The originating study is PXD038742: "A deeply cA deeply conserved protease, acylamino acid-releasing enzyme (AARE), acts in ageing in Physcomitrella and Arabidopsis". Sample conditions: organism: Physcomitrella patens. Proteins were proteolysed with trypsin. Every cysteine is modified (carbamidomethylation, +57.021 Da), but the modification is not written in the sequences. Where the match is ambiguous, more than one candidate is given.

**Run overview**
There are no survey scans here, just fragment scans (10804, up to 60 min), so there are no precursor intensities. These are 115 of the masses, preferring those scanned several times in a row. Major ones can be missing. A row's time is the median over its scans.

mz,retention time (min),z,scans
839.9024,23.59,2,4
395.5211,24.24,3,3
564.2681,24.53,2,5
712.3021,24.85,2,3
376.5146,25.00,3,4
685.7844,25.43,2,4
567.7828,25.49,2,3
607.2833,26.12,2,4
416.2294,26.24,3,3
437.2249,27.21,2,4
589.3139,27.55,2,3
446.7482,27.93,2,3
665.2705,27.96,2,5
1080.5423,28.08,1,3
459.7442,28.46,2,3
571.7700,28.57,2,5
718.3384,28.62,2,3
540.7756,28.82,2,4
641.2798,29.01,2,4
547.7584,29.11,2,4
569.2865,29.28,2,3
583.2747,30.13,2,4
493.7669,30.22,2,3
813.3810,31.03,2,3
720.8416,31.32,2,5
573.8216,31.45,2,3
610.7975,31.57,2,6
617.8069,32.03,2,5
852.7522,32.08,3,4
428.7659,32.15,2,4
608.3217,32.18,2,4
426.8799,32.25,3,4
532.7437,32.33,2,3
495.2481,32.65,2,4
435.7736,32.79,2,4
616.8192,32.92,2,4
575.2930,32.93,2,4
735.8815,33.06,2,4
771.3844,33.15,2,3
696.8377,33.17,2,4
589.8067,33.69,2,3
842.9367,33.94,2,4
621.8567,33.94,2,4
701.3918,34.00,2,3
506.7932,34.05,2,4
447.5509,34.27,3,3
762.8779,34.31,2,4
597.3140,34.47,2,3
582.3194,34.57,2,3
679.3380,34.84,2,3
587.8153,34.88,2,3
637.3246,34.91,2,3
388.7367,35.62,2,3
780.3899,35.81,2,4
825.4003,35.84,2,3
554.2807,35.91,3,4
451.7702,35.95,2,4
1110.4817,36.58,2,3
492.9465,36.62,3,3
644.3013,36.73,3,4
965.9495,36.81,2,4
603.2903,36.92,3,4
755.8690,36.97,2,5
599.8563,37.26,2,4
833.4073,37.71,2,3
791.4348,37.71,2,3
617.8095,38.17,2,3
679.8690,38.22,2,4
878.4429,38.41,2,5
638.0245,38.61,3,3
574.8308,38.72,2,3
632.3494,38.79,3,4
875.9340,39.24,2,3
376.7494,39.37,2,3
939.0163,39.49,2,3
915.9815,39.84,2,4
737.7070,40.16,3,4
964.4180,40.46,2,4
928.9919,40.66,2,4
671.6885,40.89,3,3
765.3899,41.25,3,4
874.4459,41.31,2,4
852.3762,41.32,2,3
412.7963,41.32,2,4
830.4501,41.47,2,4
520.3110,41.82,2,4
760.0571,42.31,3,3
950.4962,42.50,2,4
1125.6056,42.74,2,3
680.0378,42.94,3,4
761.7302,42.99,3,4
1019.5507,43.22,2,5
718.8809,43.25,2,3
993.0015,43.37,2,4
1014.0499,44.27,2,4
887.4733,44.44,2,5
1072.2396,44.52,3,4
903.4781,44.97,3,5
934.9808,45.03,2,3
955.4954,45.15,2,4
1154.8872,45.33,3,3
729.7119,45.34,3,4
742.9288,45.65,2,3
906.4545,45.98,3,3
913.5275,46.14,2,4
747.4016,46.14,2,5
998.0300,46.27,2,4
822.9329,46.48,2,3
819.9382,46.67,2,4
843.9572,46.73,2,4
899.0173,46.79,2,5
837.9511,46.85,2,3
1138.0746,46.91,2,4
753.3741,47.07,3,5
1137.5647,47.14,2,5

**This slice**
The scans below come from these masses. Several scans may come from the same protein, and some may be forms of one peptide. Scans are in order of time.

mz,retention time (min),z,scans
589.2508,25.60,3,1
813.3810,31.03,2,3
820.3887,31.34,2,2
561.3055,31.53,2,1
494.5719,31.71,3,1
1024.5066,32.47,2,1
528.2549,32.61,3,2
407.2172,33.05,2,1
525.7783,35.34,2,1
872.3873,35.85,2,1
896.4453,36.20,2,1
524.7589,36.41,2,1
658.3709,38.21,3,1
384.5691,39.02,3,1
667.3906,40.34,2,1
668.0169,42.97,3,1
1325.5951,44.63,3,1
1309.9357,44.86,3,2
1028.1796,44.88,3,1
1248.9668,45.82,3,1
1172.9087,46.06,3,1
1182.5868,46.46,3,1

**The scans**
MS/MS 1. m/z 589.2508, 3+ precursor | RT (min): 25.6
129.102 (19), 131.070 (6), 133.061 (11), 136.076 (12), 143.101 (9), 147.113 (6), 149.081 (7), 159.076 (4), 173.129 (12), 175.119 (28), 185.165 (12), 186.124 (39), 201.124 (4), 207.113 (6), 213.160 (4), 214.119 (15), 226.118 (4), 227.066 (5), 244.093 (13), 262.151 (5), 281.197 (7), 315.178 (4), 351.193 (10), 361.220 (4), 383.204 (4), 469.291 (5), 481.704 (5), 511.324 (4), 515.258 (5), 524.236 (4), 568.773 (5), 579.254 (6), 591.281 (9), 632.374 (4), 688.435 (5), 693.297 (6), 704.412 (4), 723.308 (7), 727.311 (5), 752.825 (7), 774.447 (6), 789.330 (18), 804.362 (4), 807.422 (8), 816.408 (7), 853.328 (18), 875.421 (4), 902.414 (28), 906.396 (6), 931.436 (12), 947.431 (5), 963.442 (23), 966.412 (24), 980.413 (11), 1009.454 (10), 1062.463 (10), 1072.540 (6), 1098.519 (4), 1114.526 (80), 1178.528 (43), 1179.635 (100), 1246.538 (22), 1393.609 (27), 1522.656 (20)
Match: DQEFAEDDDNQRQR
ID confidence: 0.99
Source protein: THO complex subunit 5 (LOC112284712, A0A2K1KD30, Physcomitrium patens)
Fragment matches: y1 = 175.119; y5++ = 351.193; y6 = 816.408; y7 = 931.436; y10 = 1246.538; y11 = 1393.609; y12 = 1522.656; b2 = 244.093; y9-H2O++ = 579.254; y12-H2O++ = 752.825; b2-NH3 = 227.066

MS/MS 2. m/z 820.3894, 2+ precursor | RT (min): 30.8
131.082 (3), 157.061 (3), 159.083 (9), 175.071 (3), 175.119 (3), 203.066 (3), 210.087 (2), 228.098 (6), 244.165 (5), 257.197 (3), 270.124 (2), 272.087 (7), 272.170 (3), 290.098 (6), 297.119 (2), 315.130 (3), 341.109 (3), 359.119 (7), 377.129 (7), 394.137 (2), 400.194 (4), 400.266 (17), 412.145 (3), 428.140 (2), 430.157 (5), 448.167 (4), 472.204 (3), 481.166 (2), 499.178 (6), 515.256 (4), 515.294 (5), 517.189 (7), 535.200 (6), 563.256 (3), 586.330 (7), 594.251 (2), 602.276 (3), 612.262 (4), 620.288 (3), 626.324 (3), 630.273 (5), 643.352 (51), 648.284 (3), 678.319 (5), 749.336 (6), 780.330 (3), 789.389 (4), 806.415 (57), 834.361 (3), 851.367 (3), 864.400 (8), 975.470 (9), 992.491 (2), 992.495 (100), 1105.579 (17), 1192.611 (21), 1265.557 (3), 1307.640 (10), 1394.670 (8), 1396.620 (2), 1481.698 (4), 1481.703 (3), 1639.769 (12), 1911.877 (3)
Match: ASSSDSIWYGADRPK
ID confidence: 0.99
Source protein: a variant or close relative of Chlorophyll a-b binding protein, chloroplastic (LOC112281126, A9RJS3, Physcomitrium patens)
Fragment matches: y2 = 244.165; y3 = 400.266; y4 = 515.294; y5 = 586.330; y6 = 643.352; y7 = 806.415; y8 = 992.495; y9 = 1105.579; y10 = 1192.611; y11 = 1307.640; y12 = 1394.670; y13 = 1481.703; b5 = 448.167; b6 = 535.200; b7 = 648.284; b8 = 834.361; b13 = 1396.620; y6-NH3 = 626.324; y7-NH3 = 789.389; y8-NH3 = 975.470; b3-H2O = 228.098; b4-H2O = 315.130; b5-H2O = 430.157; b6-H2O = 517.189; b7-H2O = 630.273; a2 = 131.082; a7 = 620.288; precursor = 1639.769; int(SS-H2O) = 157.061; int(SS) = 175.071; int(SD) = 203.066; int(SSD-H2O) = 272.087; int(SSD) = 290.098; int(SSSD) = 377.129; int(GADR) = 400.194

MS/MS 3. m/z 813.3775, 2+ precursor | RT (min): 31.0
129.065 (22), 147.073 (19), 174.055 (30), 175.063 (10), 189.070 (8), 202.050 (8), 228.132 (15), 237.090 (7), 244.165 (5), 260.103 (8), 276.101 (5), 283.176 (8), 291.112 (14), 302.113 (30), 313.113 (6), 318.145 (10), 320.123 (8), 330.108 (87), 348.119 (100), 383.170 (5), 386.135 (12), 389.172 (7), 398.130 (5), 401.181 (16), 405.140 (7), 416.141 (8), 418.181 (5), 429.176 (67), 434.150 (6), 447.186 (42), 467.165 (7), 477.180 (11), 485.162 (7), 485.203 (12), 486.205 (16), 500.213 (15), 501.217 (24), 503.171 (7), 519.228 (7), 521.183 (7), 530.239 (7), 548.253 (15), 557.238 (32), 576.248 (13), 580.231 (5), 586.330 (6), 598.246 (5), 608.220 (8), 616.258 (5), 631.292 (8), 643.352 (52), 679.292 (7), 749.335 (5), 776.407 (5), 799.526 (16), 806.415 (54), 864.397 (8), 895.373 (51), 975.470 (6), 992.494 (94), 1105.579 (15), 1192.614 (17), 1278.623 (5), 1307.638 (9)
Match: SSGSDSIWYGADRPK
ID confidence: 0.90
Source protein: a variant or close relative of Chlorophyll a-b binding protein, chloroplastic (LOC112281126, A9RJS3, Physcomitrium patens)
Fragment matches: y2 = 244.165; y5 = 586.330; y6 = 643.352; y7 = 806.415; y8 = 992.494; y9 = 1105.579; y10 = 1192.614; y11 = 1307.638; b5 = 434.150; b6 = 521.183; y8-NH3 = 975.470; b5-H2O = 416.141; b6-H2O = 503.171; b7-H2O = 616.258

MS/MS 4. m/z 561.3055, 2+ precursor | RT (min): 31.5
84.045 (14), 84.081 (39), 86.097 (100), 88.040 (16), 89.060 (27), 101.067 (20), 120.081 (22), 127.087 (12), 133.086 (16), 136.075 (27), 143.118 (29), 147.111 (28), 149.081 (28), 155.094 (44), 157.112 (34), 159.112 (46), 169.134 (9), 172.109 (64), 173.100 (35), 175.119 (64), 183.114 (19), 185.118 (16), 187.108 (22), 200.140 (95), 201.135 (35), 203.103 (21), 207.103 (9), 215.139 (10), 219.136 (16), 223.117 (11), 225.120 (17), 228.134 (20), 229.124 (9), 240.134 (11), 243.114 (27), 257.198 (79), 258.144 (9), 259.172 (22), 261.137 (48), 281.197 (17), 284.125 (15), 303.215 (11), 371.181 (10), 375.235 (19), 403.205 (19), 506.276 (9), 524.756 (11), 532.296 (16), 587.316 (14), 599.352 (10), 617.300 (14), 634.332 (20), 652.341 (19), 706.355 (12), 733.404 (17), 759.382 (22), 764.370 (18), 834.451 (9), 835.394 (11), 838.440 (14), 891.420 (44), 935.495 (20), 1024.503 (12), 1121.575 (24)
Match: SVTTVQTMVR
ID confidence: 0.90
Source protein: CG-1 domain-containing protein (LOC112281896, A0A2K1KMA2, Physcomitrium patens)
Fragment matches: y1 = 175.119; y4 = 506.276; y5 = 634.332; y6 = 733.404; y7 = 834.451; y8 = 935.495; b2 = 187.108; a2 = 159.112; imm. Q-NH3 = 84.045

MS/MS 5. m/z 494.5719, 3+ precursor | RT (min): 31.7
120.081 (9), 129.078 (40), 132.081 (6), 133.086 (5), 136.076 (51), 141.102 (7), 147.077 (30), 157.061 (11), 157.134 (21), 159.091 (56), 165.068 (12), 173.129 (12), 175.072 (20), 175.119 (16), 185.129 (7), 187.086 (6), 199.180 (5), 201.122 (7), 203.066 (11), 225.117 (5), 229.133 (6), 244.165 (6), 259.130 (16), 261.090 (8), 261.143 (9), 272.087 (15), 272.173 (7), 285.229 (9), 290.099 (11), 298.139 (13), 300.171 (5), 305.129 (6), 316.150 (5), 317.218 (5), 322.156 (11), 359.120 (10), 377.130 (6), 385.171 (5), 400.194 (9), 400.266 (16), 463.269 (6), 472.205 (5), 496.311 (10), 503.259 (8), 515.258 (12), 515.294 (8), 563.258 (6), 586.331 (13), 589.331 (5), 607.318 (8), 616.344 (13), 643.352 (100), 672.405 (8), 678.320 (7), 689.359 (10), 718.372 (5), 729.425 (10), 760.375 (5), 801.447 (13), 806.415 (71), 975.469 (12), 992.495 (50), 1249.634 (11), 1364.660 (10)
Against scan 2, this peptide measures about 158.07 Da lighter. The peaks in common include scan 2's y2, y3, y4, y5, y6, y7 and y8. Moved by the same mass: that scan's b5 to 290.099 (b3 here), b6 to 377.130 (b4 here).
Match: SSDSIWYGADRPK
ID confidence: 0.99
Source protein: a variant or close relative of Chlorophyll a-b binding protein, chloroplastic (LOC112281126, A9RJS3, Physcomitrium patens)
Fragment matches: y2 = 244.165; y3 = 400.266; y4 = 515.294; y5 = 586.331; y6 = 643.352; y7 = 806.415; y8 = 992.495; b2 = 175.072; b3 = 290.099; b4 = 377.130; y8-NH3 = 975.469; b2-H2O = 157.061; b3-H2O = 272.087; b4-H2O = 359.120; b5-H2O = 472.205; a2 = 147.077; int(SI-CO) = 173.129; int(SI) = 201.122; int(SD) = 203.066; int(DSI-H2O) = 298.139; int(IW) = 300.171; int(DSI) = 316.150; int(GADR) = 400.194; imm. Y = 136.076; imm. W = 159.091

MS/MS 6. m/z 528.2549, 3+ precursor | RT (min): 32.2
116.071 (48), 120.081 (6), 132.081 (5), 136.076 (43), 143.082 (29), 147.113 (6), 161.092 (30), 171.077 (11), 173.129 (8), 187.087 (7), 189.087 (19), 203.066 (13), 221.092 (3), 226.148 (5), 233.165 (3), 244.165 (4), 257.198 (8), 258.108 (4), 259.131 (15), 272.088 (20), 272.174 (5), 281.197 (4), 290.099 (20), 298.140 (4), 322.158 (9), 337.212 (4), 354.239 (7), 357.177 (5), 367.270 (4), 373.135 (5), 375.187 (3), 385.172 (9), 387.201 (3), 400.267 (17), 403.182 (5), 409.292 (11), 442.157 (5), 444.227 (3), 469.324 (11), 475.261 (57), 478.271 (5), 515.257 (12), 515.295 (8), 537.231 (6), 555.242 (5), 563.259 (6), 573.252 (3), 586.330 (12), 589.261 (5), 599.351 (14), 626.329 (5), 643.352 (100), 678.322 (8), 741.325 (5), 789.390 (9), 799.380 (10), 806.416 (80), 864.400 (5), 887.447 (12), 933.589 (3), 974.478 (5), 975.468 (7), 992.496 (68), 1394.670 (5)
Match: STSDSIWYGADRPK
ID confidence: 0.99
Source protein: a variant or close relative of Chlorophyll a-b binding protein, chloroplastic (LOC112281126, A9RJS3, Physcomitrium patens)
Fragment matches: y1 = 147.113; y2 = 244.165; y3 = 400.267; y4 = 515.295; y5 = 586.330; y6 = 643.352; y7 = 806.416; y8 = 992.496; y12 = 1394.670; b2 = 189.087; y6-NH3 = 626.329; y7-NH3 = 789.390; y8-H2O = 974.478; y8-NH3 = 975.468; b2-H2O = 171.077; b3-H2O = 258.108; b4-H2O = 373.135; b6-H2O = 573.252; a2 = 161.092; int(SD) = 203.066; int(YG) = 221.092; int(SDS-H2O) = 272.088; int(SDS) = 290.099; int(SIW) = 387.201; int(SDSI) = 403.182; imm. Y = 136.076

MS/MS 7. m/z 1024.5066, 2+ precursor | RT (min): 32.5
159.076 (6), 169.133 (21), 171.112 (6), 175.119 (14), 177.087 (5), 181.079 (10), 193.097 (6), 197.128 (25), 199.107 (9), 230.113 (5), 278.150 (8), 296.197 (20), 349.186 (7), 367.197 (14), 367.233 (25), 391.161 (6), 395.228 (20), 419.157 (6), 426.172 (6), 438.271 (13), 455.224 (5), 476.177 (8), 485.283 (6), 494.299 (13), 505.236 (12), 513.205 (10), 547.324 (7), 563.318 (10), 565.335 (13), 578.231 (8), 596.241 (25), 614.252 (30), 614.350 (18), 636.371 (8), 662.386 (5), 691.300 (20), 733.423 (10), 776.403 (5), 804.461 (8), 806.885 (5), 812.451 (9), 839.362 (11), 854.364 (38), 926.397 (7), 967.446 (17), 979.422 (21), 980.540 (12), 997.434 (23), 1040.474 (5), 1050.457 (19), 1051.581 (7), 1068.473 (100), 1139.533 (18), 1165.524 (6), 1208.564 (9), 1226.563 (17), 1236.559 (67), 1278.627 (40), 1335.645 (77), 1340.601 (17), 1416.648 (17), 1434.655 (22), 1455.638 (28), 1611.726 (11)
Match: NSSHSTPQSAAPAPTPVVAASA
ID confidence: 0.99
Source protein: Uncharacterized protein (LOC112275815, A9SVQ5, Physcomitrium patens)
Fragment matches: y2 = 177.087; y7 = 614.350; y9 = 812.451; y11 = 980.540; y12 = 1051.581; b4 = 426.172; b5 = 513.205; b6 = 614.252; b8 = 839.362; b9 = 926.397; b10 = 997.434; b11 = 1068.473; b12 = 1165.524; b13 = 1236.559; b15 = 1434.655; y2-H2O = 159.076; y3-H2O = 230.113; b6-H2O = 596.241; b10-H2O = 979.422; b11-H2O = 1050.457; b15-H2O = 1416.648; b17-H2O++ = 806.885; a11 = 1040.474; a13 = 1208.564; int(PV-CO) = 169.133; int(VA) = 171.112; int(PV) = 197.128; int(TP) = 199.107; int(PVV) = 296.197; int(PAPT) = 367.197; int(PVVA) = 367.233; int(PTPV) = 395.228; int(PVVAA) = 438.271; int(PQSAA) = 455.224; int(PTPVV) = 494.299; int(PAPTPV) = 563.318; int(PTPVVA) = 565.335

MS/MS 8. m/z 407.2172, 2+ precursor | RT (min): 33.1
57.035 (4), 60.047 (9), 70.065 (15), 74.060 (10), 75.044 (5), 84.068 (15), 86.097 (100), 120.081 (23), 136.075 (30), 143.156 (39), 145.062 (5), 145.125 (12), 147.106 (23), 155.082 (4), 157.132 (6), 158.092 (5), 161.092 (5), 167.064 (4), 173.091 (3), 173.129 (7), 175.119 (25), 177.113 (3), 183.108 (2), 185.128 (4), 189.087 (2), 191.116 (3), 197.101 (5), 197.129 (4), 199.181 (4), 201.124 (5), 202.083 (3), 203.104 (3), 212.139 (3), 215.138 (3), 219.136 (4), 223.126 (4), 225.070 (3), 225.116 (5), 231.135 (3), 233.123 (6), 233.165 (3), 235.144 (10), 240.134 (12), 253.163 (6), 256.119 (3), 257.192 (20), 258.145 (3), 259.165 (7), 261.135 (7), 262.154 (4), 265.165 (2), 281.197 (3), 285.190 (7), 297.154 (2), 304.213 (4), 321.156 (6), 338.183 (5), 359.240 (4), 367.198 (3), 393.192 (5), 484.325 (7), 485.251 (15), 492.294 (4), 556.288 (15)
Match: GSLAFYR
ID confidence: 0.98
Source protein: Large ribosomal subunit protein uL23m (LOC112287596, A0A2K1L815, Physcomitrium patens)
Fragment matches: y1 = 175.119; y2 = 338.183; y3 = 485.251; y4 = 556.288; b2 = 145.062; b3 = 258.145; y1-NH3 = 158.092; y2-NH3 = 321.156; b3-H2O = 240.134; int(LA-CO) = 157.132; int(SL-CO) = 173.129; int(LA) = 185.128; int(SL) = 201.124; imm. L/I = 86.097; imm. F = 120.081; imm. Y = 136.075

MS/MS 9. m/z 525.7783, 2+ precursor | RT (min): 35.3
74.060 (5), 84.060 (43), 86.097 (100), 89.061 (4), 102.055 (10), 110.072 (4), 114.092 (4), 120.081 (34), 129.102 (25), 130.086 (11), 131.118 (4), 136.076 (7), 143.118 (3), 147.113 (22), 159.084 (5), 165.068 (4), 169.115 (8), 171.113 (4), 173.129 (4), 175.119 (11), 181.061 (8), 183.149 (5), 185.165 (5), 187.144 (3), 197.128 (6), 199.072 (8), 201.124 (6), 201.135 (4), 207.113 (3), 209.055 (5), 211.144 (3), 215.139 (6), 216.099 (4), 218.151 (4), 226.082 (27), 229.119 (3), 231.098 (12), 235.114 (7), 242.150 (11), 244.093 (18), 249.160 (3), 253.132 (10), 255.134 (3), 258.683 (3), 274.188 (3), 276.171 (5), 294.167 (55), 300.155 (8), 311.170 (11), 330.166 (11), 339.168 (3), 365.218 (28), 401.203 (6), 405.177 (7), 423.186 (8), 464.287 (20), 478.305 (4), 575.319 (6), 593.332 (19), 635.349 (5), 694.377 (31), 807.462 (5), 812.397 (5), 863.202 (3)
Match: ENITEVAFK
ID confidence: 0.99
Source protein: Large ribosomal subunit protein uL23m (LOC112287596, A0A2K1L815, Physcomitrium patens)
Fragment matches: y1 = 147.113; y3 = 365.218; y4 = 464.287; y5 = 593.332; y6 = 694.377; y7 = 807.462; b2 = 244.093; y1-H2O = 129.102; y1-NH3 = 130.086; y2-H2O = 276.171; y5-H2O = 575.319; b2-H2O = 226.082; b3-H2O = 339.168; a1 = 102.055; a2 = 216.099; int(VA-CO) = 143.118; int(VA) = 171.113; int(IT-CO) = 187.144; int(IT-H2O) = 197.128; int(EV-CO) = 201.124; int(IT) = 215.139; int(EV) = 229.119; int(TE) = 231.098; int(EVA) = 300.155; int(TEV) = 330.166; int(TEVA) = 401.203; imm. T = 74.060; imm. L/I = 86.097; imm. F = 120.081

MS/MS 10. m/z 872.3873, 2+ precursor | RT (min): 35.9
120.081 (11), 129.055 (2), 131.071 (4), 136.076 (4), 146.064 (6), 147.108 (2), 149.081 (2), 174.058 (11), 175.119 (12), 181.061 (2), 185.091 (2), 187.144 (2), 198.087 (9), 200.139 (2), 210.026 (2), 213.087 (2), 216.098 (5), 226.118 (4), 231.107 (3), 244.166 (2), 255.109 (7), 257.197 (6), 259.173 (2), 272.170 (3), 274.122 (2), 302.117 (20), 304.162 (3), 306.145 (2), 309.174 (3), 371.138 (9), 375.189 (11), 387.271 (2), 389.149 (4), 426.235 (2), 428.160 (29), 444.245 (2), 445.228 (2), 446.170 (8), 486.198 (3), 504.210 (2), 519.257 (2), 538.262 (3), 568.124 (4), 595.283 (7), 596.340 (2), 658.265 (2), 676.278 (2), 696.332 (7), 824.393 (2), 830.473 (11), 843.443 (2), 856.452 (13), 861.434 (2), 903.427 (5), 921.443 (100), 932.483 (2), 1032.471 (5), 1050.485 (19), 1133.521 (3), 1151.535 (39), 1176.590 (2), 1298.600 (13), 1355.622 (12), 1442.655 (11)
Match: no confident match

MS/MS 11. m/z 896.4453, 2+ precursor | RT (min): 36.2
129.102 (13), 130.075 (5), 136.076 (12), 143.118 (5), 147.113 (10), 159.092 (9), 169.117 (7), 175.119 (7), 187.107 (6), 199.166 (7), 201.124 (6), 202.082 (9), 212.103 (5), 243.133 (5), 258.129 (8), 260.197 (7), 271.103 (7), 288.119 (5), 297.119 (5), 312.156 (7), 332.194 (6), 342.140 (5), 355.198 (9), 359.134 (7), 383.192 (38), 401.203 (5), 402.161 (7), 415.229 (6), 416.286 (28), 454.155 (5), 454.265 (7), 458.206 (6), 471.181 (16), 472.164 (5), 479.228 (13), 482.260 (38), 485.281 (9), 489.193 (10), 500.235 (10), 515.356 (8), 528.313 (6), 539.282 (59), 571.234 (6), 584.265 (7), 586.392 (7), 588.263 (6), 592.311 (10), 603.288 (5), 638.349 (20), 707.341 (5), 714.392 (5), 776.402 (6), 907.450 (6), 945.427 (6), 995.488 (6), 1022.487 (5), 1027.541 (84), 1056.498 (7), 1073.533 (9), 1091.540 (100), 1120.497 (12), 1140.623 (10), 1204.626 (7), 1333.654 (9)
Match: VSNSAEIPSSLDIM(+15.99)GQK
ID confidence: 0.99
Source protein: Plastid lipid-associated protein/fibrillin conserved domain-containing protein (LOC112292054, A0A2K1JBW0, Physcomitrium patens)
Fragment matches: y1 = 147.113; y3 = 332.194; y4 = 479.228; y5 = 592.311; y6 = 707.341; y8 = 907.450; y10 = 1091.540; y11 = 1204.626; y12 = 1333.654; b2 = 187.107; b6 = 588.263; y1-H2O = 129.102; y4-CH4SO = 415.229; y5-CH4SO = 528.313; y10-CH4SO = 1027.541; y10-H2O = 1073.533; y11-CH4SO = 1140.623; b6-NH3 = 571.234; int(SAE) = 288.119; int(SAEI) = 401.203; int(NSAE) = 402.161; int(PSSLD) = 500.235

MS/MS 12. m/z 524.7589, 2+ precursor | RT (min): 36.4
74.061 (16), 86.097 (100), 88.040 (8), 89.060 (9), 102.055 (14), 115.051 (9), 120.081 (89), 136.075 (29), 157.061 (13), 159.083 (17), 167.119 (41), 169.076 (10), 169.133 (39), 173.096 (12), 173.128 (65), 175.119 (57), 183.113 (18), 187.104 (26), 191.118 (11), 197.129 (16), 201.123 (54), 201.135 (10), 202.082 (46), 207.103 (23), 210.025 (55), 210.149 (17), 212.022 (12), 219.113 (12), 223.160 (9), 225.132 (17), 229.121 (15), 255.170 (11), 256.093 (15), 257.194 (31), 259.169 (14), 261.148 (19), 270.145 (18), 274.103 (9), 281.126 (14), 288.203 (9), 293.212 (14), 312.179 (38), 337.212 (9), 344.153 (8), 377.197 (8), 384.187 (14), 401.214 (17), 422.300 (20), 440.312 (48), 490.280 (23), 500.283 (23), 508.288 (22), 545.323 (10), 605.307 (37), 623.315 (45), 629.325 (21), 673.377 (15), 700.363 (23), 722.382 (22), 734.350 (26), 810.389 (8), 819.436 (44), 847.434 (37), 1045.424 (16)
Match: SNLEDLMAR
ID confidence: 0.99
Source protein: THO complex subunit 5 (LOC112284712, A0A2K1KD30, Physcomitrium patens)
Fragment matches: y1 = 175.119; y3 = 377.197; y4 = 490.280; y5 = 605.307; y6 = 734.350; y7 = 847.434; b2 = 202.082; imm. L/I = 86.097; imm. D = 88.040; imm. E = 102.055

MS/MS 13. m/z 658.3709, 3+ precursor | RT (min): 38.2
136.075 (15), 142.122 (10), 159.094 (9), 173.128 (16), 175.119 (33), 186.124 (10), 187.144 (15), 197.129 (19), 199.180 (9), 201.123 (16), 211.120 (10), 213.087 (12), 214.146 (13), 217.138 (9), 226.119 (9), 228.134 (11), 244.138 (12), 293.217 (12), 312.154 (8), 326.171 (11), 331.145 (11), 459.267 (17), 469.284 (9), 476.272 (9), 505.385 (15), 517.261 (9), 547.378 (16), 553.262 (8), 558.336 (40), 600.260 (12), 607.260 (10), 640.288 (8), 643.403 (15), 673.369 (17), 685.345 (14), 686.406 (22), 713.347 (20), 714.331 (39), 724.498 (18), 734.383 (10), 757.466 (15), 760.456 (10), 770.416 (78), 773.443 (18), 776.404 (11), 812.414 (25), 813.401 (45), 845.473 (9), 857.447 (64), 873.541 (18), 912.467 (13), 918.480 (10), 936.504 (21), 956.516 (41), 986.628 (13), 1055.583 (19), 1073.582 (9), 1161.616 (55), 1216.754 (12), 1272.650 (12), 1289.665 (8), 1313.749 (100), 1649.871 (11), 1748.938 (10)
Match: LTEVLKQPQYSPISIEK
ID confidence: 0.90
Source protein: ATP synthase subunit alpha (atp1, Q1XGA4, Physcomitrium patens)
Fragment matches: y4 = 476.272; y6 = 686.406; y7 = 773.443; y8 = 936.504; y10 = 1161.616; y11 = 1289.665; y11-NH3 = 1272.650; b2-H2O = 197.129; b3-H2O = 326.171; a2 = 187.144; imm. Y = 136.075

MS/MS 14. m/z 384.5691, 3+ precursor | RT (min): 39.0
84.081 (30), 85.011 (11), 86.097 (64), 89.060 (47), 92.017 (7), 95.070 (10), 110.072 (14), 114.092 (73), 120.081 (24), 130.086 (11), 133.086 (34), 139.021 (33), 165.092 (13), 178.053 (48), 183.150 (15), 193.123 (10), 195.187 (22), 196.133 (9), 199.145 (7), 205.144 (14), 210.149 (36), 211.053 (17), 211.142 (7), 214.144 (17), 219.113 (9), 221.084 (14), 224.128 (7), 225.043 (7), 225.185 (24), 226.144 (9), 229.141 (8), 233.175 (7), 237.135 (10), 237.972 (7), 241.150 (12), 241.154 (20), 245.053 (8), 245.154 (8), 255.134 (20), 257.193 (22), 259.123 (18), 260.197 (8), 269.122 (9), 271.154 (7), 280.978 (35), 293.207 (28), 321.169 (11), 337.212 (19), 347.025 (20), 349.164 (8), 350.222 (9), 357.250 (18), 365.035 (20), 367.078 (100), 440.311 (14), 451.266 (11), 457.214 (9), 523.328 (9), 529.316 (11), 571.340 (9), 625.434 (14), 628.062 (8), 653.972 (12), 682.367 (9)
Match: IVHFANLPLK
ID confidence: 0.90
Source protein: Large ribosomal subunit protein uL23m (LOC112287596, A0A2K1L815, Physcomitrium patens)
Fragment matches: y2 = 260.197; y3 = 357.250; b3 = 350.222; b6 = 682.367; y1-NH3 = 130.086; imm. K-NH3 = 84.081; imm. L/I = 86.097; imm. H = 110.072; imm. F = 120.081

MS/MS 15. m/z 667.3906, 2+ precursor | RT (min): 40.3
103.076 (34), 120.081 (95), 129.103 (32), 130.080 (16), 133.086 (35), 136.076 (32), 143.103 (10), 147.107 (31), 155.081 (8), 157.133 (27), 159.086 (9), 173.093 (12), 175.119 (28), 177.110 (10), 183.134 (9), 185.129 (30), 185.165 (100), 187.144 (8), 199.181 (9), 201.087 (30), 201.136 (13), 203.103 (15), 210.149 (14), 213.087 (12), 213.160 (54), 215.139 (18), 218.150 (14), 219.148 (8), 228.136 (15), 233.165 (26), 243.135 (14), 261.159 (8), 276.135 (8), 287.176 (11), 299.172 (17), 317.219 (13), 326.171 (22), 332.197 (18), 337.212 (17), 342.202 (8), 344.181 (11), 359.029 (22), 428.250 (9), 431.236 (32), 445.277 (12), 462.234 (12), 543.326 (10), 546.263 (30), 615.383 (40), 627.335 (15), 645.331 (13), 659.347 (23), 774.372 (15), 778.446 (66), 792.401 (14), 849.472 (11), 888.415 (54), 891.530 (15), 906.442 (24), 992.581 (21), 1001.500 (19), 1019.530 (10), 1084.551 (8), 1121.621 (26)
Match: VLETLYGLQVAK
ID confidence: 0.99
Source protein: Large ribosomal subunit protein uL23m (LOC112287596, A0A2K1L815, Physcomitrium patens)
Fragment matches: y2 = 218.150; y3 = 317.219; y4 = 445.277; y6 = 615.383; y7 = 778.446; y8 = 891.530; y9 = 992.581; y10 = 1121.621; b2 = 213.160; b3 = 342.202; y1-H2O = 129.103; y4-NH3 = 428.250; a2 = 185.165; int(GLQ) = 299.172; int(LET-H2O) = 326.171; int(LET) = 344.181; int(YGLQ) = 462.234; imm. Y = 136.076
Probably co-isolated: AELLNFVENQR (2+), giving y1 = 175.119; b2 = 201.087; y4 = 546.263; y5 = 645.331; y6 = 792.401; y7 = 906.442; y8 = 1019.530

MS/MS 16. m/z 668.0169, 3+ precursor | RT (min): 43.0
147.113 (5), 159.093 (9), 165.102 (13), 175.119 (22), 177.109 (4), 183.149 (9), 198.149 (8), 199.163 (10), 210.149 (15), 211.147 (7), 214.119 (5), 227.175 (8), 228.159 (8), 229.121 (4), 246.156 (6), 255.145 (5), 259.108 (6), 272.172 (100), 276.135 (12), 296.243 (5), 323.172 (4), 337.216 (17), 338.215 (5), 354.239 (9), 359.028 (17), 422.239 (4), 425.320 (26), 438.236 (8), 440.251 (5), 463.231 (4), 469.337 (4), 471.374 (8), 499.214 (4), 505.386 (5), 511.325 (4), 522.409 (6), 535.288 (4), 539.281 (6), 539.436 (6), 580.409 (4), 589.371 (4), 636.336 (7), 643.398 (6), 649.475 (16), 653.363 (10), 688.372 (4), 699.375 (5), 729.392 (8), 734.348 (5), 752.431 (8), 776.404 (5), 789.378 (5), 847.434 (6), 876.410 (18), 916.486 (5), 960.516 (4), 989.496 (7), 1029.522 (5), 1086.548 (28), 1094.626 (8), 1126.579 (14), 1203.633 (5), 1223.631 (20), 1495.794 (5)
Match: FQQTPPPKDILEAFDPR via the M+3 peak
ID confidence: 0.99
Source protein: CG-1 domain-containing protein (LOC112281896, A0A2K1KMA2, Physcomitrium patens)
Fragment matches: y1 = 175.119; y2 = 272.172; y6 = 734.348; y7 = 847.434; y8 = 960.516; y10 = 1203.633; y12++ = 699.375; b2 = 276.135; y2-NH3 = 255.145; b2-NH3 = 259.108; int(PPKD) = 438.236; int(PPPKD) = 535.288

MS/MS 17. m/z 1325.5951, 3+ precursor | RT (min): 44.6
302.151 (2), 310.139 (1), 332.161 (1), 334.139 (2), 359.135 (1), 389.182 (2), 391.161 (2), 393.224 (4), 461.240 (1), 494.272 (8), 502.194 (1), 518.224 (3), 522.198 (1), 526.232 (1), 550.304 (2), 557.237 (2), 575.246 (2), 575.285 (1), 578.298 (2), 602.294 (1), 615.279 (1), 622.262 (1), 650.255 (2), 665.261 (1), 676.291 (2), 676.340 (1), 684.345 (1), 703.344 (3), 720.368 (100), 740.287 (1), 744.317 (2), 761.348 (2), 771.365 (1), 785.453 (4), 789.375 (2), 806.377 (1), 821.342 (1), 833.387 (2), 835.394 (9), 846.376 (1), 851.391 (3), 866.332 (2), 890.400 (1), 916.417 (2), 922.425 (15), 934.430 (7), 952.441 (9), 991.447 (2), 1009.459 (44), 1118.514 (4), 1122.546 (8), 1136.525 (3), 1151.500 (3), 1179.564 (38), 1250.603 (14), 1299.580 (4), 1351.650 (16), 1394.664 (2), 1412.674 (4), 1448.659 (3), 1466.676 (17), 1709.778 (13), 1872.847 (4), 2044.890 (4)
Match: YLGPFSGETPSYLNGEFAGDYGWDTAGLSSDPETFAR
ID confidence: 0.99
Source protein: Chlorophyll a-b binding protein, chloroplastic (LOC112281126, A9RJS3, Physcomitrium patens)
Fragment matches: y3 = 393.224; y4 = 494.272; y6 = 720.368; y7 = 835.394; y8 = 922.425; y9 = 1009.459; y10 = 1122.546; y11 = 1179.564; y12 = 1250.603; y13 = 1351.650; y14 = 1466.676; y16 = 1709.778; y17 = 1872.847; y19 = 2044.890; b5 = 578.298; b8 = 851.391; b9 = 952.441; b11 = 1136.525; b12 = 1299.580; b13 = 1412.674; y6-NH3 = 703.344; y9-H2O = 991.447; y14-H2O = 1448.659; b8-H2O = 833.387; b9-H2O = 934.430; b11-H2O = 1118.514; b13-H2O = 1394.664; a5 = 550.304; int(GPF) = 302.151; int(PFS) = 332.161; int(GEF) = 334.139; int(GWD) = 359.135; int(GPFS) = 389.182; int(FAGD) = 391.161; int(PSYL) = 461.240; int(PFSGE) = 518.224; int(DYGW) = 522.198; int(PSYLN) = 575.285

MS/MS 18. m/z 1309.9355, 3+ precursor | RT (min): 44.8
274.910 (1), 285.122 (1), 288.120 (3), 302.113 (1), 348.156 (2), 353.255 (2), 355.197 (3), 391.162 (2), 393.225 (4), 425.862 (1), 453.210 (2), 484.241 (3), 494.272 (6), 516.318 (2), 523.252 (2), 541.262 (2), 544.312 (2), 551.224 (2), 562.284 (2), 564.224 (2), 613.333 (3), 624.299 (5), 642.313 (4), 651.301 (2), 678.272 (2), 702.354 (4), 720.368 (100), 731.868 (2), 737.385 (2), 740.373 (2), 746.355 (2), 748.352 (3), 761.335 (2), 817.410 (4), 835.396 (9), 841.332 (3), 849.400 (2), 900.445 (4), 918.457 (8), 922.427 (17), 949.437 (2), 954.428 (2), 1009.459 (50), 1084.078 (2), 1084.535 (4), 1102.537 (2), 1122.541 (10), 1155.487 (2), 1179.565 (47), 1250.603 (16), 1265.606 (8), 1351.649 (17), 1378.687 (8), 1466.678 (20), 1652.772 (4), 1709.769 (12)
Match: YLGPLSGETPSYLTGEFAGDYGWDTAGLSSDPETFAR
ID confidence: 0.99
Source protein: a variant or close relative of Chlorophyll a-b binding protein, chloroplastic (LOC112281126, A9RJS3, Physcomitrium patens)
Fragment matches: y3 = 393.225; y4 = 494.272; y6 = 720.368; y7 = 835.396; y8 = 922.427; y9 = 1009.459; y10 = 1122.541; y11 = 1179.565; y12 = 1250.603; y13 = 1351.649; y14 = 1466.678; y16 = 1709.769; b5 = 544.312; b8 = 817.410; b9 = 918.457; b11 = 1102.537; b12 = 1265.606; b13 = 1378.687; y6-H2O = 702.354; b6-H2O = 613.333; b9-H2O = 900.445; b11-H2O = 1084.535; a5 = 516.318; int(GET) = 288.120; int(WD) = 302.113; int(PSY) = 348.156; int(GPLS) = 355.197; int(FAGD) = 391.162; int(PLSGE) = 484.241; int(PSYLT) = 562.284

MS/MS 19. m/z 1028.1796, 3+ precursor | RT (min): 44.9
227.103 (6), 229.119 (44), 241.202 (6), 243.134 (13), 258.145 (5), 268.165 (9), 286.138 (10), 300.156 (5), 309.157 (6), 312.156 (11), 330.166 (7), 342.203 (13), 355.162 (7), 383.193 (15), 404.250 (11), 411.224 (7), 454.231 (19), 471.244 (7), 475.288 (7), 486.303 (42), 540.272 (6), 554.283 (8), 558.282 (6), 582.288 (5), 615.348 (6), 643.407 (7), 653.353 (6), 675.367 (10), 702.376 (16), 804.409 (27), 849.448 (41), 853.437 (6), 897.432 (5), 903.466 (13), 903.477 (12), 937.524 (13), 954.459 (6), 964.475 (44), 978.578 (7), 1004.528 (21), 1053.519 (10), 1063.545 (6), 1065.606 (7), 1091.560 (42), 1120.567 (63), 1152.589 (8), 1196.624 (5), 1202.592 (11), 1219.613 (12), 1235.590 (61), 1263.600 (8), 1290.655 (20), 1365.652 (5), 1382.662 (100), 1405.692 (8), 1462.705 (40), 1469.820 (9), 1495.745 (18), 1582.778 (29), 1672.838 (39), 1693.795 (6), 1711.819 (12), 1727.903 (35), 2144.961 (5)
Match: DLAGSNPLEGVVGSNPLGDAQSTVEEAASGIK
ID confidence: 0.99
Source protein: Uncharacterized protein (LOC112291085, A9RXR2, Physcomitrium patens)
Fragment matches: y4 = 404.250; y5 = 475.288; y7 = 675.367; y8 = 804.409; y9 = 903.477; y10 = 1004.528; y11 = 1091.560; y12 = 1219.613; y13 = 1290.655; y14 = 1405.692; y15 = 1462.705; y17 = 1672.838; b2 = 229.119; b3 = 300.156; b9 = 897.432; b10 = 954.459; b11 = 1053.519; b12 = 1152.589; y12-NH3 = 1202.592; int(SGI) = 258.145; int(PLG) = 268.165; int(EGV) = 286.138; int(TVE-H2O) = 312.156; int(TVE) = 330.166; int(PLGD) = 383.193; int(NPLE) = 454.231; int(PLGDAQ) = 582.288

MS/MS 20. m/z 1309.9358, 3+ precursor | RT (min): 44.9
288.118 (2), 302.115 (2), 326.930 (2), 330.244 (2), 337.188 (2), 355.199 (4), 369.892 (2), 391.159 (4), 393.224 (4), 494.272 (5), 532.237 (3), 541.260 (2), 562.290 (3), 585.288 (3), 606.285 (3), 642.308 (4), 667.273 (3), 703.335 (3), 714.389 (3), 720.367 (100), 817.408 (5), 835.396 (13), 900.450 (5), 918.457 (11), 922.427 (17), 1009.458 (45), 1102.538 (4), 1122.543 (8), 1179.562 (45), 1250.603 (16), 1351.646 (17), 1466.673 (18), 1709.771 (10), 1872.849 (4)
Same precursor as scan 18 and at about the same time. Shared peaks include scan 18's y8, y9, y10, y11, y12, y13, y14 and y16.
Match: YLGPLSGETPSYLTGEFAGDYGWDTAGLSSDPETFAR
ID confidence: 0.90
Source protein: a variant or close relative of Chlorophyll a-b binding protein, chloroplastic (LOC112281126, A9RJS3, Physcomitrium patens)
Fragment matches: y3 = 393.224; y4 = 494.272; y6 = 720.367; y7 = 835.396; y8 = 922.427; y9 = 1009.458; y10 = 1122.543; y11 = 1179.562; y12 = 1250.603; y13 = 1351.646; y14 = 1466.673; y16 = 1709.771; y17 = 1872.849; b8 = 817.408; b9 = 918.457; b11 = 1102.538; y5-NH3 = 606.285; y6-NH3 = 703.335; b9-H2O = 900.450; int(GET) = 288.118; int(WD) = 302.115; int(GPLS) = 355.199; int(FAGD) = 391.159; int(PSYLT) = 562.290; int(PLSGET) = 585.288

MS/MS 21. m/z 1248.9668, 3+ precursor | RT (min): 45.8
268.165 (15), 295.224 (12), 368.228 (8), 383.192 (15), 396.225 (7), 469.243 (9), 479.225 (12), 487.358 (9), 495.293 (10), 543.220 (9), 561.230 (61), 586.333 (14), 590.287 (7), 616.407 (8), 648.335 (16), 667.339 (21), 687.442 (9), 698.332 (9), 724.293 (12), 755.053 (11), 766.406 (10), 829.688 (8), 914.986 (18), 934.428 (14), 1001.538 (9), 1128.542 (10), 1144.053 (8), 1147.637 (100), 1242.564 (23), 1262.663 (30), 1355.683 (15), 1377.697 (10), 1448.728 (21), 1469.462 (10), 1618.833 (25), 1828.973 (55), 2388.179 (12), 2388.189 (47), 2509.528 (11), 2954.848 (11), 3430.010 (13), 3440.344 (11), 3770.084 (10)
Match: VAGGPLGDVTDPIYPGGSFDPLGLADDPDTFAELKVK via the M+1 peak
ID confidence: 0.90
Source protein: Chlorophyll a-b binding protein, chloroplastic (LOC112281126, A9RJS3, Physcomitrium patens)
Fragment matches: y4 = 487.358; y5 = 616.407; y6 = 687.442; y10 = 1147.637; y11 = 1262.663; y12 = 1377.697; y13 = 1448.728; y15 = 1618.833; y17 = 1828.973; y17++ = 914.986; b6 = 495.293; b8 = 667.339; b9 = 766.406; b14 = 1355.683; int(GPL) = 268.165; int(PLGD) = 383.192; int(PGGSFD) = 561.230

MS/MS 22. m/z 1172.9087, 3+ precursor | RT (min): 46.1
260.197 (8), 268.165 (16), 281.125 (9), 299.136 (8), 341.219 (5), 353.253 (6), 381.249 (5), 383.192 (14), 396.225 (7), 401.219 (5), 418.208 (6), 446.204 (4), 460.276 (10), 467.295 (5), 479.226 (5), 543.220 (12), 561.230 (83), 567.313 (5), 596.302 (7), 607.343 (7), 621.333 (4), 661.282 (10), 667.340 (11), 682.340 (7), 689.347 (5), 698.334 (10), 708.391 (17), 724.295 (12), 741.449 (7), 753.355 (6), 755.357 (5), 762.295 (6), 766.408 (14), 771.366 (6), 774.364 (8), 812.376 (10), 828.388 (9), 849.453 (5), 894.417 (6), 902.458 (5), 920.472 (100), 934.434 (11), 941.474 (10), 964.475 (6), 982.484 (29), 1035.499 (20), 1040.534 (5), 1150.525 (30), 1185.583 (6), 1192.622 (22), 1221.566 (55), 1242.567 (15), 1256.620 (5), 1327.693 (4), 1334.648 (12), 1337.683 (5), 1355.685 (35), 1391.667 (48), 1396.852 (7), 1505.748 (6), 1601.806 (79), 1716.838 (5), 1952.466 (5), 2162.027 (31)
Match: VAGGPLGDVTDPIYPGGSFDPLGLADDPDTFAELK
ID confidence: 0.99
Source protein: Chlorophyll a-b binding protein, chloroplastic (LOC112281126, A9RJS3, Physcomitrium patens)
Fragment matches: y2 = 260.197; y4 = 460.276; y5 = 607.343; y6 = 708.391; y8 = 920.472; y9 = 1035.499; y10 = 1150.525; y11 = 1221.566; y12 = 1334.648; y13 = 1391.667; y15 = 1601.806; y16 = 1716.838; y21 = 2162.027; b8 = 667.340; b9 = 766.408; b11 = 982.484; b13 = 1192.622; b14 = 1355.685; y8-H2O = 902.458; b10-H2O = 849.453; b11-H2O = 964.475; b14-H2O = 1337.683; a14 = 1327.693; int(GPL) = 268.165; int(PGGS) = 299.136; int(PLGL) = 381.249; int(PLGD) = 383.192; int(PGGSF) = 446.204; int(PGGSFD) = 561.230; int(PLGLAD) = 567.313; int(PDTFAE) = 661.282

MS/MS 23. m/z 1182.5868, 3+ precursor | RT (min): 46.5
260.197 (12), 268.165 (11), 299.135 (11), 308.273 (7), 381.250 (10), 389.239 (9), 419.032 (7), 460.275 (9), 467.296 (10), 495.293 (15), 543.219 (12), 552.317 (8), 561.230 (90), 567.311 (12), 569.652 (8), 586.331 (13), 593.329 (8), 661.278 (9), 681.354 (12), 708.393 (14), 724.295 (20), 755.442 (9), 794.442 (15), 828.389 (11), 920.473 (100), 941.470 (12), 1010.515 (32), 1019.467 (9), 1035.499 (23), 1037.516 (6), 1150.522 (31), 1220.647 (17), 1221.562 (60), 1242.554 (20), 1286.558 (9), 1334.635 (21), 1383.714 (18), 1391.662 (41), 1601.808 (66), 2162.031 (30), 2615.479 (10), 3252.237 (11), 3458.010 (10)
Match: VAGGPLGEITDPIYPGGSFDPLGLADDPDTFAELK via the M+1 peak
ID confidence: 0.99
Source protein: a variant or close relative of Chlorophyll a-b binding protein, chloroplastic (LOC112281126, A9RJS3, Physcomitrium patens)
Fragment matches: y2 = 260.197; y3 = 389.239; y4 = 460.275; y6 = 708.393; y8 = 920.473; y9 = 1035.499; y10 = 1150.522; y11 = 1221.562; y12 = 1334.635; y13 = 1391.662; y15 = 1601.808; y21 = 2162.031; b6 = 495.293; b7 = 552.317; b8 = 681.354; b9 = 794.442; b11 = 1010.515; b13 = 1220.647; b14 = 1383.714; a6 = 467.296; int(GPL) = 268.165; int(PGGS) = 299.135; int(PLGL) = 381.250; int(PGGSFD) = 561.230; int(PLGLAD) = 567.311; int(PDTFAE) = 661.278

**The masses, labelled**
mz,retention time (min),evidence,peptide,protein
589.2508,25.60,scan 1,DQEFAEDDDNQRQR,THO complex subunit 5 (A0A2K1KD30)
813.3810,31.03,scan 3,SSGSDSIWYGADRPK,"a variant or close relative of Chlorophyll a-b binding protein, chloroplastic (A9RJS3)"
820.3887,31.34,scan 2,ASSSDSIWYGADRPK,"a variant or close relative of Chlorophyll a-b binding protein, chloroplastic (A9RJS3)"
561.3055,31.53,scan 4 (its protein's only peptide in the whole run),SVTTVQTMVR,CG-1 domain-containing protein (A0A2K1KMA2) (rests on one peptide)
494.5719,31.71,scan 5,SSDSIWYGADRPK,"a variant or close relative of Chlorophyll a-b binding protein, chloroplastic (A9RJS3)"
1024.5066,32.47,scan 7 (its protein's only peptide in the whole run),NSSHSTPQSAAPAPTPVVAASA,Uncharacterized protein (A9SVQ5) (rests on one peptide)
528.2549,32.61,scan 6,STSDSIWYGADRPK,"a variant or close relative of Chlorophyll a-b binding protein, chloroplastic (A9RJS3)"
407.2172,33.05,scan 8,GSLAFYR,Large ribosomal subunit protein uL23m (A0A2K1L815)
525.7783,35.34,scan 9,ENITEVAFK,Large ribosomal subunit protein uL23m (A0A2K1L815)
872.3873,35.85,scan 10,unassigned,-
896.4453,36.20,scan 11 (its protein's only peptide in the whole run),VSNSAEIPSSLDIM(+15.99)GQK,Plastid lipid-associated protein/fibrillin conserved domain-containing protein (A0A2K1JBW0) (rests on one peptide)
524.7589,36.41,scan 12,SNLEDLMAR,THO complex subunit 5 (A0A2K1KD30)
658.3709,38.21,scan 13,LTEVLKQPQYSPISIEK,atp1
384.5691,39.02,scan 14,IVHFANLPLK,Large ribosomal subunit protein uL23m (A0A2K1L815)
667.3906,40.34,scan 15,VLETLYGLQVAK,Large ribosomal subunit protein uL23m (A0A2K1L815)
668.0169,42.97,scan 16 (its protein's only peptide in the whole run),FQQTPPPKDILEAFDPR via the M+3 peak,CG-1 domain-containing protein (A0A2K1KMA2) (rests on one peptide)
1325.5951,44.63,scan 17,YLGPFSGETPSYLNGEFAGDYGWDTAGLSSDPETFAR,"Chlorophyll a-b binding protein, chloroplastic (A9RJS3)"
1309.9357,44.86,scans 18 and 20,YLGPLSGETPSYLTGEFAGDYGWDTAGLSSDPETFAR,"a variant or close relative of Chlorophyll a-b binding protein, chloroplastic (A9RJS3)"
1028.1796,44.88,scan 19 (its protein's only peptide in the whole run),DLAGSNPLEGVVGSNPLGDAQSTVEEAASGIK,Uncharacterized protein (A9RXR2) (rests on one peptide)
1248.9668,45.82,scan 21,VAGGPLGDVTDPIYPGGSFDPLGLADDPDTFAELKVK via the M+1 peak,"Chlorophyll a-b binding protein, chloroplastic (A9RJS3)"
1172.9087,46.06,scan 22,VAGGPLGDVTDPIYPGGSFDPLGLADDPDTFAELK,"Chlorophyll a-b binding protein, chloroplastic (A9RJS3)"
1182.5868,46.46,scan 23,VAGGPLGEITDPIYPGGSFDPLGLADDPDTFAELK via the M+1 peak,"a variant or close relative of Chlorophyll a-b binding protein, chloroplastic (A9RJS3)"

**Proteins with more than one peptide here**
- Scans 1 and 12: 2 peptides of THO complex subunit 5 (LOC112284712, A0A2K1KD30, Physcomitrium patens). These scans cover residues 26-34 and 289-302 of its 733 residues.
- Scans 2, 3, 5, 6, 17, 18, 20, 21, 22 and 23: 9 peptides of Chlorophyll a-b binding protein, chloroplastic (LOC112281126, A9RJS3, Physcomitrium patens) or of its close relatives.
- Scans 4 and 16: 2 peptides of CG-1 domain-containing protein (LOC112281896, A0A2K1KMA2, Physcomitrium patens). These scans cover residues 439-455 and 1103-1112 of its 1186 residues.
- Scans 8, 9, 14 and 15: 4 peptides of Large ribosomal subunit protein uL23m (LOC112287596, A0A2K1L815, Physcomitrium patens). These scans cover residues 10-19, 27-35, 48-59 and 74-80 of its 119 residues.